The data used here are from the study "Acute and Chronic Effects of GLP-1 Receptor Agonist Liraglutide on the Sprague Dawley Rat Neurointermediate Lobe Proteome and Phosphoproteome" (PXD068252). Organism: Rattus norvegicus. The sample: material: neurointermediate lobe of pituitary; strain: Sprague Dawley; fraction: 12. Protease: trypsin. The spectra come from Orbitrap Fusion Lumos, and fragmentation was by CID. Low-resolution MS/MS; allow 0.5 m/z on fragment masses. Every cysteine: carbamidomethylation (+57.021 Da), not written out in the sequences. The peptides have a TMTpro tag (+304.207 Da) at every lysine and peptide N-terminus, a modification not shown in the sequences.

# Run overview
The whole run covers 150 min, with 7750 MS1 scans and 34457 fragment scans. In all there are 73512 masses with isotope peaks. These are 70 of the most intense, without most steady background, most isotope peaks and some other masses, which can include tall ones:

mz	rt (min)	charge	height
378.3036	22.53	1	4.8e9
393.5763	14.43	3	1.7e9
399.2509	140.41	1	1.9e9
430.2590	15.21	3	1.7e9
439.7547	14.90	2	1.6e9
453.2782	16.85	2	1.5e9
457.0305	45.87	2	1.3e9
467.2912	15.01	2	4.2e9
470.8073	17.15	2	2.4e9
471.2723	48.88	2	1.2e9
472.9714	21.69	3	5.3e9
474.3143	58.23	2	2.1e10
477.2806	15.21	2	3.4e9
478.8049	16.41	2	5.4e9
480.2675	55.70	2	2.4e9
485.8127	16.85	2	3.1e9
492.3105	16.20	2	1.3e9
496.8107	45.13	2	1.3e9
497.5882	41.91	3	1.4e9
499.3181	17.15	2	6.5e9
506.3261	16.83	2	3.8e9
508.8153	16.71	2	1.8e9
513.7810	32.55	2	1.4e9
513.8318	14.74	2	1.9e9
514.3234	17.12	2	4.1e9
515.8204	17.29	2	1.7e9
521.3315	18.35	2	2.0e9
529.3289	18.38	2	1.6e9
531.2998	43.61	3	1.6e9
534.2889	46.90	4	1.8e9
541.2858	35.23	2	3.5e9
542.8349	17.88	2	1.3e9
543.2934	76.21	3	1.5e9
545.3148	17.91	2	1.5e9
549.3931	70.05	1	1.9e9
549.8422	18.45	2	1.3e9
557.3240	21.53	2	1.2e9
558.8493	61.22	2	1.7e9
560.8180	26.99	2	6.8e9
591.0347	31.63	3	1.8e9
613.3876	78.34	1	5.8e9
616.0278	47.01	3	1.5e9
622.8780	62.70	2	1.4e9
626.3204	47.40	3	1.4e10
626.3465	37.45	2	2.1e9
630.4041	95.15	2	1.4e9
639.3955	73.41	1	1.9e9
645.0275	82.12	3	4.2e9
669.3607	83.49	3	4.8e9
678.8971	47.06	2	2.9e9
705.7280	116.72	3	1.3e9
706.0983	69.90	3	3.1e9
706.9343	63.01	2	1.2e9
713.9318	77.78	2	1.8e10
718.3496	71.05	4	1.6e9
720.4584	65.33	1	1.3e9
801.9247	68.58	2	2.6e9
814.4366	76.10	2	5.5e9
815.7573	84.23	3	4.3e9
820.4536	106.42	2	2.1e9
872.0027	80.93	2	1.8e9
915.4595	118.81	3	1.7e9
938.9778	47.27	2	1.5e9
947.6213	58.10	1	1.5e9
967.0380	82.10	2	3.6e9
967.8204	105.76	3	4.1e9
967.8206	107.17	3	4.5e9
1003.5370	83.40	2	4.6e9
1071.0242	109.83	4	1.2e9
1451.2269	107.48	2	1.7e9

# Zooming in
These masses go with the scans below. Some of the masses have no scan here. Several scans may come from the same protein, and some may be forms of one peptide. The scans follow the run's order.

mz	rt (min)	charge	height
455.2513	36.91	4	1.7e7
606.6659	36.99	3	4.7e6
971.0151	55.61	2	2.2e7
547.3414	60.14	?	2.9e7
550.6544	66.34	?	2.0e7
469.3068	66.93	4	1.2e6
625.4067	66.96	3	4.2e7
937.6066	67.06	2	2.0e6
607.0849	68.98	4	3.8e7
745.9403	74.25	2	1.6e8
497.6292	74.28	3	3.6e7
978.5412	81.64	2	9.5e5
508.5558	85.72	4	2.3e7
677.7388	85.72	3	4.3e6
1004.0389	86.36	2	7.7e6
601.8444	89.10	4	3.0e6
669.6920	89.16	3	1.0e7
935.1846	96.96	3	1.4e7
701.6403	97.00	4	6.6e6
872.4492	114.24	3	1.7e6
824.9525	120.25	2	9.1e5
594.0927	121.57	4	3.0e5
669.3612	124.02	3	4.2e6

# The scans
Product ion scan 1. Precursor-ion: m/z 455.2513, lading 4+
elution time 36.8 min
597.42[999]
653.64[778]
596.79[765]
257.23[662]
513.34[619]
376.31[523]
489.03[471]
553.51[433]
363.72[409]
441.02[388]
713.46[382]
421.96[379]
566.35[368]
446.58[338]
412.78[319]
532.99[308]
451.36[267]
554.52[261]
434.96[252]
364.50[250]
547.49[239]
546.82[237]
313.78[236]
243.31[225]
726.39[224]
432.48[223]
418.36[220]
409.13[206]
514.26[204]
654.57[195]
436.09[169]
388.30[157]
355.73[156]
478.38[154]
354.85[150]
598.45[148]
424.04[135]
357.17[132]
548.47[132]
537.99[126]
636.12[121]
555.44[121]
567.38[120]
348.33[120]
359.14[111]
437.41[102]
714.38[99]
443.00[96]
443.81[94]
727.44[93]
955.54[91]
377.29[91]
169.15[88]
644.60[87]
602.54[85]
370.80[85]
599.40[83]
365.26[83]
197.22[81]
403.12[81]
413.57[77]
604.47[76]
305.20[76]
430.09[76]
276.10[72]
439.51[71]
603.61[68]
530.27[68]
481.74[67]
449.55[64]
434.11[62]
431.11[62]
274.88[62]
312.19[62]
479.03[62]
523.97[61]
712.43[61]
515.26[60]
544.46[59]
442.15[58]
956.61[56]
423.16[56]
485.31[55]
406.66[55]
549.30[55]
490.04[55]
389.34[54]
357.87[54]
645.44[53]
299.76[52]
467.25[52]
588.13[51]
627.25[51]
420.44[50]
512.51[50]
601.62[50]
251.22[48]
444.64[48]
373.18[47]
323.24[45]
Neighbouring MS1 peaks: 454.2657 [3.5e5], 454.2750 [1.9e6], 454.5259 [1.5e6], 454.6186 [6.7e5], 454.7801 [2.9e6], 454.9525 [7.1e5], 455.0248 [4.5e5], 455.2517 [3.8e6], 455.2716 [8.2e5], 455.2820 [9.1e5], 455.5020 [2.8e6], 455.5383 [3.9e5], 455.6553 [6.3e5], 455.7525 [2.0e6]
Ions assigned:
| m/z | ion |
|---|---|
| 653.64 | y8++ |
| 596.79 | y7++ |
| 257.23 | b2++ |
| 513.34 | b2 |
| 376.31 | b1 |
| 489.03 | y5++ |
| 553.51 | y6++ |
| 363.72 | y3++ |
| 713.46 | b4 |
| 421.96 | b5++ |
| 566.35 | y2 |
| 412.78 | b5-H2O++ |
| 451.36 | y1 |
| 546.82 | b7++ |
| 313.78 | b3++ |
| 726.39 | y3 |
| 432.48 | y4++ |
| 514.26 | b2 13C |
| 478.38 | b6++ |
| 537.99 | b7-H2O++ |
| 567.38 | y2 13C |
| 348.33 | a1 |
| 714.38 | b4 13C |
| 727.44 | y3 13C |
| 955.54 | b6 |
| 377.29 | b1 13C |
| 956.61 | b6 13C |
| 485.31 | a2 |
Top hit: AHLSELHCDK
Confidence: 0.99
Alternative assignments: -

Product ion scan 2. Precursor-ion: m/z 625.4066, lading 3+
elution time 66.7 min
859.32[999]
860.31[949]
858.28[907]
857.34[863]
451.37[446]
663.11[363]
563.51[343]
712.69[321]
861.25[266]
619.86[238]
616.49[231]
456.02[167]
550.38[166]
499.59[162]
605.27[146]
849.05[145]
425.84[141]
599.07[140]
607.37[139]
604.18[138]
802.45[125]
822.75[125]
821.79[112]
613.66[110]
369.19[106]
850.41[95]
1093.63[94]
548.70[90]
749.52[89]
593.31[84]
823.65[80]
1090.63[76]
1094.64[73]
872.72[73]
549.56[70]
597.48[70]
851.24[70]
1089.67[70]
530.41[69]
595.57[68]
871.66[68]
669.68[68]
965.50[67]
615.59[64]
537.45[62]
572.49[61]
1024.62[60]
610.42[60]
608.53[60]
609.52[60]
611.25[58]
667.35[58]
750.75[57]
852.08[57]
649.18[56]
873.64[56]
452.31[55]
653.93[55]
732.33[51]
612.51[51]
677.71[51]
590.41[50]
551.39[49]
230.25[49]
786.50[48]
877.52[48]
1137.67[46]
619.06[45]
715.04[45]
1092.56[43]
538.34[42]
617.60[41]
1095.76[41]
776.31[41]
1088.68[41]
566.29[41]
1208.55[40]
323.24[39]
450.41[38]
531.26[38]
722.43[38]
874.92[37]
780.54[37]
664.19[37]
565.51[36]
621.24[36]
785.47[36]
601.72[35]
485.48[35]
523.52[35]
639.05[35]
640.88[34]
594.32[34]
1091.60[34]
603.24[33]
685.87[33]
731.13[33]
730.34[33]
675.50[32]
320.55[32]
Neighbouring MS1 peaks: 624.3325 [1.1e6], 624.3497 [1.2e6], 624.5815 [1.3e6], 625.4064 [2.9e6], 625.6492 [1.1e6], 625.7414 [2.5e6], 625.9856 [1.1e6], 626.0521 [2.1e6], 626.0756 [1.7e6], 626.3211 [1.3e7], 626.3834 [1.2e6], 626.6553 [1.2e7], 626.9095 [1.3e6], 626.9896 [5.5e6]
Ions assigned:
| m/z | ion |
|---|---|
| 451.37 | y1 |
| 663.11 | b6++ |
| 563.51 | b4++ |
| 712.69 | b7++ |
| 550.38 | y2 |
| 499.59 | b3++ |
| 425.84 | b2++ |
| 822.75 | a2 |
| 369.19 | b1++ |
| 850.41 | b2 |
| 749.52 | y4 |
| 1024.62 | y6 |
| 452.31 | y1 13C |
| 551.39 | y2 13C |
| 877.52 | y5 |
| 1137.67 | y7 |
Top hit: KIFQQAVK
Confidence: 0.99
Alternative assignments: -

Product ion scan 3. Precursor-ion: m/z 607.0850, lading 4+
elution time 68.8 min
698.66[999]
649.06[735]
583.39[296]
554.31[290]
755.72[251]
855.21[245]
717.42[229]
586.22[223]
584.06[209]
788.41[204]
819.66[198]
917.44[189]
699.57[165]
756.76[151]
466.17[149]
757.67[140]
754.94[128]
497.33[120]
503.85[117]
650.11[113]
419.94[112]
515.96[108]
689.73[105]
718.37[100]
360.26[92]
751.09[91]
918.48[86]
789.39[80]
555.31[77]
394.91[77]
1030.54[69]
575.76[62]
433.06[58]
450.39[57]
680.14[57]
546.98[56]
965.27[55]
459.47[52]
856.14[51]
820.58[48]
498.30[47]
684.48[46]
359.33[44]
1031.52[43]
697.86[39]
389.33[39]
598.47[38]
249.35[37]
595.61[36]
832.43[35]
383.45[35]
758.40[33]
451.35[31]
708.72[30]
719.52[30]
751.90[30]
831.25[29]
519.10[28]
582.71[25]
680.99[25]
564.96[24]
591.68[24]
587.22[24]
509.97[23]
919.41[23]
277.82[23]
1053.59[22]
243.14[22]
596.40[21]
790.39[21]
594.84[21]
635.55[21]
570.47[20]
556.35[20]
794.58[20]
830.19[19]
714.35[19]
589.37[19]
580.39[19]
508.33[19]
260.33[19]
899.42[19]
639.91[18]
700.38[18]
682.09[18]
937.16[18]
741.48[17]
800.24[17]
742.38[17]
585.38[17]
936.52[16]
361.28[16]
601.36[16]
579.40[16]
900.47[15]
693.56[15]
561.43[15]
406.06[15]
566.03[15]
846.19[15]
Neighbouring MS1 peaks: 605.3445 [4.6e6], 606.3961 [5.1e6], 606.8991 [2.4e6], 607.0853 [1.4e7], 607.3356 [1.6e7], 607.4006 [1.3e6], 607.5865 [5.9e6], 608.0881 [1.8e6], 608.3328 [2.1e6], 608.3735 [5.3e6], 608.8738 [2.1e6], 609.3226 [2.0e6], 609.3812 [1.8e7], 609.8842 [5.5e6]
Ions assigned:
| m/z | ion |
|---|---|
| 698.66 | b7++ |
| 649.06 | b6++ |
| 583.39 | b5++ |
| 554.31 | y5 |
| 855.21 | b10++ |
| 717.42 | y6 |
| 788.41 | y7 |
| 819.66 | b9++ |
| 917.44 | y8 |
| 754.94 | b8++ |
| 497.33 | y4 |
| 419.94 | b2++ |
| 515.96 | y9++ |
| 689.73 | b13+++ or b7-H2O++ |
| 718.37 | y6 13C |
| 360.26 | y3 |
| 918.48 | y8 13C |
| 789.39 | y7 13C |
| 555.31 | y5 13C |
| 1030.54 | y9 |
| 965.27 | b12++ |
| 498.30 | y4 13C |
| 1031.52 | y9 13C |
| 361.28 | y3 13C |
Top hit: TKPTEMVIEAYGHGQR
Confidence: 0.99
Alternative assignments: -

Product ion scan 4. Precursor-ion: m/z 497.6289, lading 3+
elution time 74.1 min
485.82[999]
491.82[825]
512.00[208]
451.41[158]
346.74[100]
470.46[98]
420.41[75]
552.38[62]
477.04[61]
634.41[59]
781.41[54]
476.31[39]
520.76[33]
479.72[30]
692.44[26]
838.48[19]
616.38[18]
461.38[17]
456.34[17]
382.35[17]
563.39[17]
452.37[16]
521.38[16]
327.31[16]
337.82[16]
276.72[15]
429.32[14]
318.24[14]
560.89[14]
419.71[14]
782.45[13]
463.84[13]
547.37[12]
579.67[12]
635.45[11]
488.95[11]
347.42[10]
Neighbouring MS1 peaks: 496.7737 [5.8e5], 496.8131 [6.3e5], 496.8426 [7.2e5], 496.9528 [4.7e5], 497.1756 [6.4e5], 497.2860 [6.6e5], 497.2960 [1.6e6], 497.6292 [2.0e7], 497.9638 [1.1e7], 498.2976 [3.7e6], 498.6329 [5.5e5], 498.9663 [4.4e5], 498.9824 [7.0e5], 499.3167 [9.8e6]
Ions assigned:
| m/z | ion |
|---|---|
| 491.82 | parent-H2O+++ |
| 512.00 | b7-H2O++ |
| 451.41 | y1 |
| 346.74 | y4-H2O++ |
| 470.46 | b6++ |
| 552.38 | y2 |
| 634.41 | b3 |
| 781.41 | b4 |
| 692.44 | y4-H2O |
| 452.37 | y1 13C |
| 782.45 | b4 13C |
| 635.45 | b3 13C |
Top hit: EISFGTTK
Confidence: 0.99
Alternative assignments: -

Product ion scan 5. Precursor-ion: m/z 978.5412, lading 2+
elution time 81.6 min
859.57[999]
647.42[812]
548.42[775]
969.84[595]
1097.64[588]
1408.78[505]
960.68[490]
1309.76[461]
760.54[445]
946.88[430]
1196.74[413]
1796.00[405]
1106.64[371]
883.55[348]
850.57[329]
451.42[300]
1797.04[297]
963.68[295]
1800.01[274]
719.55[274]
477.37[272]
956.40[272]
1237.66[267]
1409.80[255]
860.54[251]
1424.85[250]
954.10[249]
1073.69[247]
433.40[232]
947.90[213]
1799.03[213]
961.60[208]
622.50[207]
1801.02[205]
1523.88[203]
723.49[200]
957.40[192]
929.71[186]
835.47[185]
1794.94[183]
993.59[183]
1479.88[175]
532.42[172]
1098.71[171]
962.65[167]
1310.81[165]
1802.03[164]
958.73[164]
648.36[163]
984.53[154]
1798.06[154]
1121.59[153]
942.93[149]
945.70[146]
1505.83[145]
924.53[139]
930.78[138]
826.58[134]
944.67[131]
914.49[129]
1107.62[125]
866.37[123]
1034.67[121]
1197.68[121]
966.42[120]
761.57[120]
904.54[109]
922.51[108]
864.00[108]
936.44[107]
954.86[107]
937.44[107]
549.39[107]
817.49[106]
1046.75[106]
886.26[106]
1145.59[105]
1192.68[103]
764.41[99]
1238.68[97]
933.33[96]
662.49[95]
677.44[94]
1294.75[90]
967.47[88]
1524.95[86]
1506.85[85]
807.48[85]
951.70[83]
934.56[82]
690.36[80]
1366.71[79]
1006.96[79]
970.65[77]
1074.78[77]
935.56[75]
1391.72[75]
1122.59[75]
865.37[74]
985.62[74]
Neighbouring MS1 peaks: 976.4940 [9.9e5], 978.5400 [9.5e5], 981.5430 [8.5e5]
Ions assigned:
| m/z | ion |
|---|---|
| 548.42 | y2 |
| 969.84 | parent-H2O++ |
| 1408.78 | b12 |
| 1106.64 | b9 |
| 850.57 | y5 |
| 451.42 | y1 |
| 963.68 | y6 |
| 719.55 | y4 |
| 477.37 | b2 |
| 1237.66 | b10 |
| 1409.80 | b12 13C |
| 433.40 | y1-H2O |
| 835.47 | b6 |
| 993.59 | b8 |
| 1479.88 | y12 |
| 1121.59 | y8 |
| 945.70 | y6-H2O |
| 1505.83 | b13 |
| 1107.62 | b9 13C |
| 1034.67 | y7 |
| 904.54 | b7-H2O |
| 922.51 | b7 |
| 549.39 | y2 13C |
| 817.49 | b6-H2O |
| 1192.68 | y9 |
| 764.41 | b5 |
| 1238.68 | b10 13C |
| 662.49 | y3 |
| 677.44 | b4 |
| 1294.75 | b11 |
| 1506.85 | b13 13C |
| 807.48 | a6 |
| 1366.71 | y11 |
| 1391.72 | b12-NH3 |
| 1122.59 | y8 13C |
Top hit: GDLSSASAIMGNPK
Confidence: 0.99
Alternative assignments: -

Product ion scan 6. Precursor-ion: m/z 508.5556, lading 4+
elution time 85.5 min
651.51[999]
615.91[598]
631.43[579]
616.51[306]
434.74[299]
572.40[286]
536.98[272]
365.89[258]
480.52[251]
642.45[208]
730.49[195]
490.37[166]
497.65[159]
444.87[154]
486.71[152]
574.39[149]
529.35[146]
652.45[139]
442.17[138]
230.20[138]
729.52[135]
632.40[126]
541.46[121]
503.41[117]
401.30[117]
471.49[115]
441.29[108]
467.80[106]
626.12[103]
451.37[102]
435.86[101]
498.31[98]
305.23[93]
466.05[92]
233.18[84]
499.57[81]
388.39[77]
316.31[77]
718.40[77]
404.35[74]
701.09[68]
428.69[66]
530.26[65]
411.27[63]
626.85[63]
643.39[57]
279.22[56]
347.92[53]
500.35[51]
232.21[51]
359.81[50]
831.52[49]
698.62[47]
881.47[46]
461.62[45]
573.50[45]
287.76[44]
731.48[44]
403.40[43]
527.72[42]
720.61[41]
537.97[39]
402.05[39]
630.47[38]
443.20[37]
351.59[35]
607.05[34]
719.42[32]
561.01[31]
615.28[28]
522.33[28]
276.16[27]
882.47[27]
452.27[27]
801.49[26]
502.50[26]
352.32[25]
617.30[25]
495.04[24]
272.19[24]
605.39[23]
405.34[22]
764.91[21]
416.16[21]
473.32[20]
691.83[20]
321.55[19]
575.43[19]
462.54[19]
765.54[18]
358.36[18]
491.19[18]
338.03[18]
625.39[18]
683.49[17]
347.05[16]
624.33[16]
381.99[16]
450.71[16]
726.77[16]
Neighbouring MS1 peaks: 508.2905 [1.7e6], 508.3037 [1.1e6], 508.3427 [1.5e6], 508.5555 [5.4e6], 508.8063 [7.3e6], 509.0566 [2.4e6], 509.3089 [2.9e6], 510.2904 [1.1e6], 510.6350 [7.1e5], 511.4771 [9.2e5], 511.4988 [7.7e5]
Ions assigned:
| m/z | ion |
|---|---|
| 651.51 | y9++ |
| 615.91 | y8++ |
| 631.43 | b4 |
| 434.74 | y9+++ |
| 572.40 | y7++ or b10++ |
| 536.98 | b9++ or y6++ |
| 480.52 | b8++ or y5++ |
| 730.49 | b5 |
| 444.87 | b7++ or y4++ |
| 574.39 | b3 |
| 729.52 | y11++ |
| 632.40 | b4 13C |
| 503.41 | b2 |
| 467.80 | y10+++ |
| 404.35 | b1 |
| 731.48 | b5 13C |
| 801.49 | b6 |
| 405.34 | b1 13C |
| 575.43 | b3 13C |
Top hit: VVAGVASALAHKYH
Confidence: 0.99
Alternative assignments: -

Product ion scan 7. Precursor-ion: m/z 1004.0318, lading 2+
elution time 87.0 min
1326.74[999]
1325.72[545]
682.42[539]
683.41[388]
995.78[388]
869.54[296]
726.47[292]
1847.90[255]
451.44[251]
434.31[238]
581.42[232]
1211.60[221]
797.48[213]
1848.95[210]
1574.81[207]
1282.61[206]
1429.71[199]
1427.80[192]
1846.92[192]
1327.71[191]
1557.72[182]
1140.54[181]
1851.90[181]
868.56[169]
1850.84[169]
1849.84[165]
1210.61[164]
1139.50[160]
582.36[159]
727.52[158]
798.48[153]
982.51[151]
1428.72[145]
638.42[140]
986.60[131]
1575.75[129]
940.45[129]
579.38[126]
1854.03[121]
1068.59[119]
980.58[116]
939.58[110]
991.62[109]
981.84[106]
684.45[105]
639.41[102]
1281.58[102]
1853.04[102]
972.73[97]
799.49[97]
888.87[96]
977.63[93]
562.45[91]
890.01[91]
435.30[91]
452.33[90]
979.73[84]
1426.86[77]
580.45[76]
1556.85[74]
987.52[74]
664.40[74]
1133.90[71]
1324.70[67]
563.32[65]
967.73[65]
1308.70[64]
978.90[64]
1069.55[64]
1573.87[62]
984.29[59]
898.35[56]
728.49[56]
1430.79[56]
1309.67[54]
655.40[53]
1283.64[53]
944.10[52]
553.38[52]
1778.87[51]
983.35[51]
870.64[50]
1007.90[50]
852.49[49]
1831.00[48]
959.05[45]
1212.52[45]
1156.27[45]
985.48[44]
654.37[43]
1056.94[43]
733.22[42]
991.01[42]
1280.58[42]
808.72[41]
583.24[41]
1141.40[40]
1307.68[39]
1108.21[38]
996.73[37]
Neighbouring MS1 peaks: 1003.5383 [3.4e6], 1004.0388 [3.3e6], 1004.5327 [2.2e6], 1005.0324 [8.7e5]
Ions assigned:
| m/z | ion |
|---|---|
| 1325.72 | y9 |
| 682.42 | b3 |
| 726.47 | y3 |
| 451.44 | y1 |
| 434.31 | b1 |
| 581.42 | b2 |
| 1211.60 | y8-NH3 |
| 797.48 | y4 |
| 868.56 | y5 |
| 1210.61 | b8 |
| 1139.50 | b7 |
| 727.52 | y3 13C |
| 982.51 | a6 |
| 1428.72 | b10 |
| 579.38 | y2 |
| 1068.59 | y7 |
| 980.58 | y6-NH3 |
| 939.58 | b5 |
| 1281.58 | b9 |
| 562.45 | y2-NH3 |
| 435.30 | b1 13C |
| 452.33 | y1 13C |
| 1426.86 | y10 |
| 664.40 | b3-H2O |
| 1308.70 | y9-NH3 |
| 1069.55 | y7 13C |
| 1573.87 | y11 |
| 1309.67 | y9-NH3 13C |
| 553.38 | a2 |
| 1212.52 | y8-NH3 13C |
| 654.37 | a3 |
| 1307.68 | y9-H2O |
Top hit: EFTPCAQ[+0.9840]AAFQK
Confidence: 0.95
Alternative assignments: -

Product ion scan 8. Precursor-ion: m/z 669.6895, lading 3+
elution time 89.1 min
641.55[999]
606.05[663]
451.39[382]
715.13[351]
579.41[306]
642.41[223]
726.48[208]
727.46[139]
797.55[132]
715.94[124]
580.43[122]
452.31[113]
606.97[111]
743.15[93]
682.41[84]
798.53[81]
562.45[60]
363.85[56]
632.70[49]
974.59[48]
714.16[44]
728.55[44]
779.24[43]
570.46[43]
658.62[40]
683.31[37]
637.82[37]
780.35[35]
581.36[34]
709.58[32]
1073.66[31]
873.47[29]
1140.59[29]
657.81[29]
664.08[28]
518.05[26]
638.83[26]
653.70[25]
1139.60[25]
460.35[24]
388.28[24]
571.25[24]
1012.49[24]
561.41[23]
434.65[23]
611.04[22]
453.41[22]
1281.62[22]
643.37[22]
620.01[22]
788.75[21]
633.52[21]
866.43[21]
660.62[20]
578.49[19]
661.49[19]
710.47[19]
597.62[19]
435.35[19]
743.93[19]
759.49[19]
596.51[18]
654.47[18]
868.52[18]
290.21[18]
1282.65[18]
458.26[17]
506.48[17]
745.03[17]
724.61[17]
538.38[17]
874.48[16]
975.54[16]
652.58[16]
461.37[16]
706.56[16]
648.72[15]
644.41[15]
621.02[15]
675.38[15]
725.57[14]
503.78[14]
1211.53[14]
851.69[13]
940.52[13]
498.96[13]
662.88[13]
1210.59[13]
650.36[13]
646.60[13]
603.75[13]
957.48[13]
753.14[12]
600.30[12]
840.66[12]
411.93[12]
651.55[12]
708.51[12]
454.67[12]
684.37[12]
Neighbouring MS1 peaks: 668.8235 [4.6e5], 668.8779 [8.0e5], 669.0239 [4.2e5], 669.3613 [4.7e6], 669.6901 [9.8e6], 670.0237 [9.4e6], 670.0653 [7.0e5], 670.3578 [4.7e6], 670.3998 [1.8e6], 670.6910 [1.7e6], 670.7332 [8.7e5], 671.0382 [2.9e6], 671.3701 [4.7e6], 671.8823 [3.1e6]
The same neutral mass as scan 7, at another charge, but 2 min later. The peaks in common include scan 7's b3, b7, b9, y1, y2, y3 and y4.
Ions assigned:
| m/z | ion |
|---|---|
| 641.55 | b9++ |
| 606.05 | b8++ |
| 451.39 | y1 |
| 715.13 | b10++ |
| 579.41 | y2 |
| 726.48 | y3 |
| 797.55 | y4 |
| 580.43 | y2 13C |
| 452.31 | y1 13C |
| 682.41 | b3 |
| 798.53 | y4 13C |
| 562.45 | y2-NH3 |
| 363.85 | y3++ |
| 570.46 | b7++ |
| 683.31 | b3 13C |
| 1139.60 | b7 |
| 1281.62 | b9 |
| 1282.65 | b9 13C |
Top hit: EFTPCAQ[+0.9840]AAFQK
Confidence: 0.60
Alternative assignments: -

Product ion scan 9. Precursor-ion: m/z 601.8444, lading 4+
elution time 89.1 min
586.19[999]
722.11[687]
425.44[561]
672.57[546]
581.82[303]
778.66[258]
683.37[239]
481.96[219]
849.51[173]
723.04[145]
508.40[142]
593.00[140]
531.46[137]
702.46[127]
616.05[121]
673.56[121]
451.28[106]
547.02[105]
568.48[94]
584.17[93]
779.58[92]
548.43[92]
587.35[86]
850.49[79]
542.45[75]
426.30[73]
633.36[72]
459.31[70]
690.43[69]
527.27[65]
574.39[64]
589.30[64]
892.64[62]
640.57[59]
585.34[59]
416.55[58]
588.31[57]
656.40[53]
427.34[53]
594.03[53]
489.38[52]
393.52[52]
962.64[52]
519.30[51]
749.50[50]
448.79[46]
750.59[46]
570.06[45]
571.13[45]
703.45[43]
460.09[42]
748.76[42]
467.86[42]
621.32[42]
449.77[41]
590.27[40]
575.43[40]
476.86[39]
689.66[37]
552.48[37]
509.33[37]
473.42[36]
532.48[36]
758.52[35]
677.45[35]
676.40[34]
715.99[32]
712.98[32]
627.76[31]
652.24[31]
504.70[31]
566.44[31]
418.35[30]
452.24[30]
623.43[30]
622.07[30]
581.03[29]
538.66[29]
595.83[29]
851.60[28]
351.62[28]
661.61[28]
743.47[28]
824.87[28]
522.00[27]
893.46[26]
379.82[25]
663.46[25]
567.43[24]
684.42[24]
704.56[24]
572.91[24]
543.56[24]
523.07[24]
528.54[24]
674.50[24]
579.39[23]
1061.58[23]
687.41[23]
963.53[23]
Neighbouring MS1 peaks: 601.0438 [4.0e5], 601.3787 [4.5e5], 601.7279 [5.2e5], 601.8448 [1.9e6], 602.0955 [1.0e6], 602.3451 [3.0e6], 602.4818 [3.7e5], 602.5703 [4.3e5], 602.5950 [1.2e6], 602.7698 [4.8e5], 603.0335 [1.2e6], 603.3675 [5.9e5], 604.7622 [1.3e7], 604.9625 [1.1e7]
Ions assigned:
| m/z | ion |
|---|---|
| 722.11 | y10++ |
| 425.44 | b5++ |
| 672.57 | y9++ |
| 778.66 | y11++ |
| 481.96 | y10+++ or b6++ |
| 849.51 | b5 |
| 508.40 | y2 |
| 531.46 | b2 |
| 702.46 | b4 |
| 616.05 | y8++ |
| 451.28 | y1 |
| 568.48 | y12+++ |
| 850.49 | b5 13C |
| 962.64 | b6 |
| 703.45 | b4 13C |
| 509.33 | y2 13C |
| 532.48 | b2 13C |
| 758.52 | y4 |
| 418.35 | b1 |
| 452.24 | y1 13C |
| 1061.58 | b7 |
| 963.53 | b6 13C |
Top hit: LLGNM[+15.9949]IVIM[+15.9949]MGHHLGK
Confidence: 0.90
Alternative assignments: LLGNM[+15.9949]IVIMM[+15.9949]GHHLGK (0.10)
The doubt is over which residue is modified.

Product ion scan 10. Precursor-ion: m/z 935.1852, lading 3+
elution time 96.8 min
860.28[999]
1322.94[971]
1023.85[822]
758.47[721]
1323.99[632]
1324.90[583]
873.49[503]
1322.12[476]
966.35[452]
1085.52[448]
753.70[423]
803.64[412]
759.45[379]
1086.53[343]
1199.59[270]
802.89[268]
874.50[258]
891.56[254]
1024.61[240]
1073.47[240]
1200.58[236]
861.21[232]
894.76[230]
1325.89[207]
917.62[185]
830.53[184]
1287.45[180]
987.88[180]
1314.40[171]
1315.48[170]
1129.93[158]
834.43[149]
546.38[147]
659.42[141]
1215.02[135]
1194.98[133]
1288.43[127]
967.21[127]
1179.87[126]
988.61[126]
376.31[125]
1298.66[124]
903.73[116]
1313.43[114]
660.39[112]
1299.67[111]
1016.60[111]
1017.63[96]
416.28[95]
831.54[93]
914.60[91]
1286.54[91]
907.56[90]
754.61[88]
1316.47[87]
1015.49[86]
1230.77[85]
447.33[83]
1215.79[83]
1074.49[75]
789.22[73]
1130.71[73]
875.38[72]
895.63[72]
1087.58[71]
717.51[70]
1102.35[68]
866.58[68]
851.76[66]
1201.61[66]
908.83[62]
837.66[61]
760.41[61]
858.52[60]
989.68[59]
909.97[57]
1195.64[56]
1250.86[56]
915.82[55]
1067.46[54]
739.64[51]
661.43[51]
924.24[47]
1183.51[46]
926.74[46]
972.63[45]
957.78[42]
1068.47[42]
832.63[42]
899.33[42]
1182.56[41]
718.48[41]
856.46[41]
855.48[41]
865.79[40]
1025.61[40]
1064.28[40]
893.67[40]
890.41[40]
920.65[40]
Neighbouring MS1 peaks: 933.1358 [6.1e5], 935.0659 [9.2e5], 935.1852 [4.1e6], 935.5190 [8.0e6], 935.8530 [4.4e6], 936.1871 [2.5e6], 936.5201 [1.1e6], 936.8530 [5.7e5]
Ions assigned:
| m/z | ion |
|---|---|
| 860.28 | b11++ |
| 1023.85 | b14++ |
| 758.47 | y8 |
| 873.49 | y9 |
| 966.35 | b13++ |
| 1085.52 | y11 |
| 753.70 | b9++ or y19+++ |
| 759.45 | y8 13C |
| 1086.53 | y11 13C |
| 1199.59 | y12 |
| 874.50 | y9 13C |
| 1200.58 | y12 13C |
| 894.76 | y15++ |
| 830.53 | b6 |
| 987.88 | y16++ |
| 1129.93 | y19++ or b17++ |
| 546.38 | b3 |
| 659.42 | y7 |
| 1194.98 | b18++ |
| 988.61 | y10 or a7 |
| 376.31 | b1 |
| 1298.66 | y13 |
| 1299.67 | y13 13C |
| 1016.60 | b7 |
| 416.28 | y4 |
| 831.54 | b6 13C |
| 447.33 | b2 |
| 717.51 | b5 |
| 1182.56 | y12-NH3 |
| 718.48 | b5 13C |
| 856.46 | y9-NH3 |
| 855.48 | y9-H2O |
Top hit: AAVNGLWGKVNPDDVGGEALGR
Confidence: 0.99
Alternative assignments: -

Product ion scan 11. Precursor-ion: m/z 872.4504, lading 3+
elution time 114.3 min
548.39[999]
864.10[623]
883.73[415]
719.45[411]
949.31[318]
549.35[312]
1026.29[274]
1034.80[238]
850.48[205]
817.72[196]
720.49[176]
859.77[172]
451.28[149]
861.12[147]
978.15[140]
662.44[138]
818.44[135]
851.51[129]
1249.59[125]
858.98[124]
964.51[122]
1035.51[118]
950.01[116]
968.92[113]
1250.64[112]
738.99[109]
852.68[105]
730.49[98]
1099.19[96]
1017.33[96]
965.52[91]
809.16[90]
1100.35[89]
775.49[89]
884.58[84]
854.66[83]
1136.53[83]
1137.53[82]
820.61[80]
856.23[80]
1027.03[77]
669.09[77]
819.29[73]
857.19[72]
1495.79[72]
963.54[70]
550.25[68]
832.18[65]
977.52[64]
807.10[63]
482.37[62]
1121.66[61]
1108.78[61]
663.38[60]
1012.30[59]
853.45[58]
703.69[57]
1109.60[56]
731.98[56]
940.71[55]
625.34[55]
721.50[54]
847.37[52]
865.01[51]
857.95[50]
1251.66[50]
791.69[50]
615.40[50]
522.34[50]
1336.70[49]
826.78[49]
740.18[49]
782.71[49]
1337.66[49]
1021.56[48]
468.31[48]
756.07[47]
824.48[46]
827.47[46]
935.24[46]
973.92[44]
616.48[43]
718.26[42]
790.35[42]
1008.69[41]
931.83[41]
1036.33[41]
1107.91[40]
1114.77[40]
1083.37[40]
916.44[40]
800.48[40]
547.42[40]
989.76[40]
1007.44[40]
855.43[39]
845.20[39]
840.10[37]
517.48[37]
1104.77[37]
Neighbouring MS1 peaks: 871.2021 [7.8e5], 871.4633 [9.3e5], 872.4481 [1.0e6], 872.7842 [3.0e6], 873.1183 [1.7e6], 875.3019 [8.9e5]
Compared with scan 5, the neutral mass is about 659.26 Da heavier. Recurring here: scan 5's y1, y2, y3, y4, y5, y6 and y8. Shifted by that mass: scan 5's b2 to 1136.53 (b7 here), b4 to 1336.70 (b9 here).
Ions assigned:
| m/z | ion |
|---|---|
| 548.39 | y2 |
| 883.73 | b14++ |
| 719.45 | y4 |
| 949.31 | b15++ |
| 549.35 | y2 13C |
| 1034.80 | b17++ or y7 |
| 850.48 | y5 |
| 720.49 | y4 13C |
| 451.28 | y1 |
| 662.44 | y3 |
| 851.51 | y5 13C |
| 1249.59 | b8 |
| 964.51 | b5 |
| 1250.64 | b8 13C |
| 738.99 | b11-H2O++ |
| 730.49 | b3 |
| 965.52 | b5 13C |
| 1136.53 | b7 |
| 963.54 | y6 |
| 977.52 | b16++ |
| 1121.66 | y8 |
| 663.38 | y3 13C |
| 615.40 | b2 |
| 1336.70 | b9 |
| 1337.66 | b9 13C |
| 1021.56 | b6 |
| 468.31 | b1 |
Top hit: YFDSFGDLSSASAIMGNPK
Confidence: 0.99
Alternative assignments: -

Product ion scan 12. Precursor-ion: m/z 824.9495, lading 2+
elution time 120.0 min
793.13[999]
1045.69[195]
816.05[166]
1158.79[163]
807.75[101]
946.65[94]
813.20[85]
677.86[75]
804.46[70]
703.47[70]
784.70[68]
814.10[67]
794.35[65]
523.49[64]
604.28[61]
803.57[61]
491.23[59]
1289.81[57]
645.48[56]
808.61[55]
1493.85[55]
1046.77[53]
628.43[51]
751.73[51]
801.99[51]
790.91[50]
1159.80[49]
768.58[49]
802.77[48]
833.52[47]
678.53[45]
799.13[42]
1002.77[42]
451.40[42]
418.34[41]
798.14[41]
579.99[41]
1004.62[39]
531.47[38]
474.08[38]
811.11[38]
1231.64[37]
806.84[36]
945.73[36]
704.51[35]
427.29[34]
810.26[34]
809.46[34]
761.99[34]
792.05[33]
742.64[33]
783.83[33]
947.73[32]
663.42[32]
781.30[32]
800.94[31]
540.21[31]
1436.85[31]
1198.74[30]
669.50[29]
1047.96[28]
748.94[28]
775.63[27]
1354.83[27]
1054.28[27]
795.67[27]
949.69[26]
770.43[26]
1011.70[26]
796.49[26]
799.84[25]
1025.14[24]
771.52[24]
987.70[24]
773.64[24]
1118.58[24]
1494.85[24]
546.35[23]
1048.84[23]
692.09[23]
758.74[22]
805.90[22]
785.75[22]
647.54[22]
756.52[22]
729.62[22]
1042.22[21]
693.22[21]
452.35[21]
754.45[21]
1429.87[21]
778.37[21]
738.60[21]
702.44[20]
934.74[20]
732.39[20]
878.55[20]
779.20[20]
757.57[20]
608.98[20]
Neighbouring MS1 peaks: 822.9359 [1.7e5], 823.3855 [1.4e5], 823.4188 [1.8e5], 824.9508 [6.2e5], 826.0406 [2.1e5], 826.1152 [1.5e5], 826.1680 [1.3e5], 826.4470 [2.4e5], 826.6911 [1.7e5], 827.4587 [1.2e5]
Relative to scan 9, the neutral mass is about 755.46 Da lighter. Recurring here: scan 9's b1, b2 and b4.
Ions assigned:
| m/z | ion |
|---|---|
| 1045.69 | b7 |
| 816.05 | parent-H2O++ |
| 1158.79 | b8 |
| 946.65 | b6 |
| 604.28 | y5 |
| 491.23 | y4 |
| 1289.81 | b9 |
| 1493.85 | b11 |
| 1046.77 | b7 13C |
| 1159.80 | b8 13C |
| 833.52 | b5 |
| 418.34 | b1 |
| 531.47 | b2 |
| 1231.64 | y11 |
| 947.73 | b6 13C |
| 1436.85 | b10 |
| 1118.58 | y10 |
| 1494.85 | b11 13C |
| 702.44 | b4 |
Top hit: LLGNMIVIMM[+15.9949]GH
Confidence: 0.95
Alternative assignments: -

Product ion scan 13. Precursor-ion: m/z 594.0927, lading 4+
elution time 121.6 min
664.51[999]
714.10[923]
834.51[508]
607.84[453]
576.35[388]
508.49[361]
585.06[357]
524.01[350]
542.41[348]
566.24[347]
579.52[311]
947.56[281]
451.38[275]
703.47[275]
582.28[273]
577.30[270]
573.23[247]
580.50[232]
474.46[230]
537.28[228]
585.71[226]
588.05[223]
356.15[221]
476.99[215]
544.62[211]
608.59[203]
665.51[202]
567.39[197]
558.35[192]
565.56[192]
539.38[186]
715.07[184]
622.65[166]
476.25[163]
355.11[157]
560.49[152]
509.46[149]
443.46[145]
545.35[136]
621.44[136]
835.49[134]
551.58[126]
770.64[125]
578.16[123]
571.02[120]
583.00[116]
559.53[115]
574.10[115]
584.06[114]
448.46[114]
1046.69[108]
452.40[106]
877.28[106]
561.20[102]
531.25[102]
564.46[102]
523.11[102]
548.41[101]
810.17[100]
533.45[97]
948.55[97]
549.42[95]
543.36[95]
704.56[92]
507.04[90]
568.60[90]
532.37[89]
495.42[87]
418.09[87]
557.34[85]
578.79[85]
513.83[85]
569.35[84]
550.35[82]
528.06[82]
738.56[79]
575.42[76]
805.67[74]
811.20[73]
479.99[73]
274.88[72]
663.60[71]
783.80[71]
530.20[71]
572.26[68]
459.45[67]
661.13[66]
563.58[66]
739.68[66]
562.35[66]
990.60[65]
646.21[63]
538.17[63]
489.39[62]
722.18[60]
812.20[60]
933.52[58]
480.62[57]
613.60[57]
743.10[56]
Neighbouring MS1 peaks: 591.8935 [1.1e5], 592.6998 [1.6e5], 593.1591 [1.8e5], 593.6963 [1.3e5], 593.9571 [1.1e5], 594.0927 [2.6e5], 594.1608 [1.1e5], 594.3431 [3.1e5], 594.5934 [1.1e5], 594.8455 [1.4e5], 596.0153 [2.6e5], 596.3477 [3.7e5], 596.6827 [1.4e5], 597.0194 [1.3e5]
Ions assigned:
| m/z | ion |
|---|---|
| 664.51 | y9++ |
| 714.10 | y10++ |
| 834.51 | b5 |
| 607.84 | y8++ |
| 508.49 | y2 |
| 585.06 | b13+++ |
| 524.01 | b7++ |
| 542.41 | y7++ |
| 947.56 | b6 |
| 451.38 | y1 |
| 703.47 | b4 |
| 509.46 | y2 13C |
| 621.44 | y3 |
| 835.49 | b5 13C |
| 770.64 | y11++ |
| 448.46 | y5++ |
| 1046.69 | b7 |
| 452.40 | y1 13C |
| 877.28 | b13++ |
| 948.55 | b6 13C |
| 704.56 | b4 13C |
| 933.52 | b14++ |
Top hit: LLGN[+0.9840]MIVIMMGHHLGK
Confidence: 0.95
Alternative assignments: -

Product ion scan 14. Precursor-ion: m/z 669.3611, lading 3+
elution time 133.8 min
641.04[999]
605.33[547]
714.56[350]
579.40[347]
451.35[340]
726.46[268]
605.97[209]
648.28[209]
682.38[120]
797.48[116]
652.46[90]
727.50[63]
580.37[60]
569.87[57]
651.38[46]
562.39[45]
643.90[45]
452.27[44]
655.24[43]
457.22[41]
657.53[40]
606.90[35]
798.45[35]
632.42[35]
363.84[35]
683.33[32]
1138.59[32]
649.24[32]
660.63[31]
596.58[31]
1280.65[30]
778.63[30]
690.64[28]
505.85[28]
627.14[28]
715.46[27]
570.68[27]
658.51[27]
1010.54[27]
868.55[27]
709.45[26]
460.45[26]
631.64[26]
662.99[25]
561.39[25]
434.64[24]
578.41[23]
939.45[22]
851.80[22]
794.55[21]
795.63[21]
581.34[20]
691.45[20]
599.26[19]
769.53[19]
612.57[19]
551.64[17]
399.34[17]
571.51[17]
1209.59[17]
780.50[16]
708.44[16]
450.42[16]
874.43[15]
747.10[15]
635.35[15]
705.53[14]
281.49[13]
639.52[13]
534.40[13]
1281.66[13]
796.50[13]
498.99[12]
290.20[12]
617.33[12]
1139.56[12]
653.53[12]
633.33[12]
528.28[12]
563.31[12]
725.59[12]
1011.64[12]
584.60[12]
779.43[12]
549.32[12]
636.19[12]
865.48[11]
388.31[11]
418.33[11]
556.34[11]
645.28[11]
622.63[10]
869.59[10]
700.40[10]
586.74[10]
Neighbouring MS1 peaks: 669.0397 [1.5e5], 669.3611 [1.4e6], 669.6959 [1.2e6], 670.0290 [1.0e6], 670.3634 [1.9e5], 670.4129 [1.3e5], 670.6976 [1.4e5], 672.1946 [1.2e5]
Against scan 7, this peptide measures about 0.99 Da lighter. Shared peaks include that scan's b3, b5, y1, y2, y3, y4 and y5.
Ions assigned:
| m/z | ion |
|---|---|
| 641.04 | b9++ |
| 605.33 | b8++ |
| 714.56 | b10++ |
| 579.40 | y2 |
| 451.35 | y1 |
| 726.46 | y3 |
| 682.38 | b3 |
| 797.48 | y4 |
| 727.50 | y3 13C |
| 580.37 | y2 13C |
| 569.87 | b7++ |
| 562.39 | y2-NH3 |
| 452.27 | y1 13C |
| 798.45 | y4 13C |
| 363.84 | y3++ |
| 683.33 | b3 13C |
| 1138.59 | b7 |
| 1280.65 | b9 |
| 505.85 | b6++ |
| 1010.54 | b6 |
| 868.55 | y5 |
| 709.45 | y3-NH3 |
| 662.99 | y9++ |
| 939.45 | b5 |
| 1281.66 | b9 13C |
| 1139.56 | b7 13C |
| 563.31 | y2-NH3 13C |
| 1011.64 | b6 13C |
| 869.59 | y5 13C |
Top hit: EFTPCAQAAFQK
Confidence: 0.99
Alternative assignments: -

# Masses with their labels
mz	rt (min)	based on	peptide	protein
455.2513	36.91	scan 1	AHLSELHCDK	Hbb (or a close relative)
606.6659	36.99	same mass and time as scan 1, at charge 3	AHLSELHCDK	Hbb (or a close relative)
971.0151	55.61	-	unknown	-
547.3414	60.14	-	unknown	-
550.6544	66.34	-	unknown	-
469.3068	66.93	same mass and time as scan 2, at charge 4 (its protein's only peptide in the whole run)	KIFQQAVK	Orm1 (rests on one peptide)
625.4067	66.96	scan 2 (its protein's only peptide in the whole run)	KIFQQAVK	Orm1 (rests on one peptide)
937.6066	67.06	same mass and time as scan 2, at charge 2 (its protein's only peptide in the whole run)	KIFQQAVK	Orm1 (rests on one peptide)
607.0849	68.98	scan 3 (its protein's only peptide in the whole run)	TKPTEMVIEAYGHGQR	Plpbp (rests on one peptide)
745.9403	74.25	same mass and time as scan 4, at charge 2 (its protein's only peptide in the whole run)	EISFGTTK	Cct5 (rests on one peptide)
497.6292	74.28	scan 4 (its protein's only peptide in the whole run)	EISFGTTK	Cct5 (rests on one peptide)
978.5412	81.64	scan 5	GDLSSASAIMGNPK	Hbb (or a close relative)
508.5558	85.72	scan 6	VVAGVASALAHKYH	Hbb (or a close relative)
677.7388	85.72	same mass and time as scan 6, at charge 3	VVAGVASALAHKYH	Hbb (or a close relative)
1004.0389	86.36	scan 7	EFTPCAQ[+0.9840]AAFQK	Hbb (or a close relative)
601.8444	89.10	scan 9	LLGNM[+15.9949]IVIM[+15.9949]MGHHLGK (site uncertain)	a variant or close relative of Hbb
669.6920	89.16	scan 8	EFTPCAQ[+0.9840]AAFQK (uncertain)	Hbb (or a close relative), if the peptide is right
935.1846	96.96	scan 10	AAVNGLWGKVNPDDVGGEALGR	Hbb (or a close relative)
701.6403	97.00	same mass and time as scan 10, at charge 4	AAVNGLWGKVNPDDVGGEALGR	Hbb (or a close relative)
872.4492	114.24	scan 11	YFDSFGDLSSASAIMGNPK	Hbb (or a close relative)
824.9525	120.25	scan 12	LLGNMIVIMM[+15.9949]GH	a variant or close relative of Hbb
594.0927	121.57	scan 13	LLGN[+0.9840]MIVIMMGHHLGK	a variant or close relative of Hbb
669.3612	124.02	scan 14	EFTPCAQAAFQK	Hbb (or a close relative)

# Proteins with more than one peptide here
- Scans 1, 5, 6, 7, 9, 10, 11, 12, 13 and 14: 8 peptides of Hemoglobin subunit beta-1 (Hbb, P02091) or of its close relatives. Scan 8 may belong here too.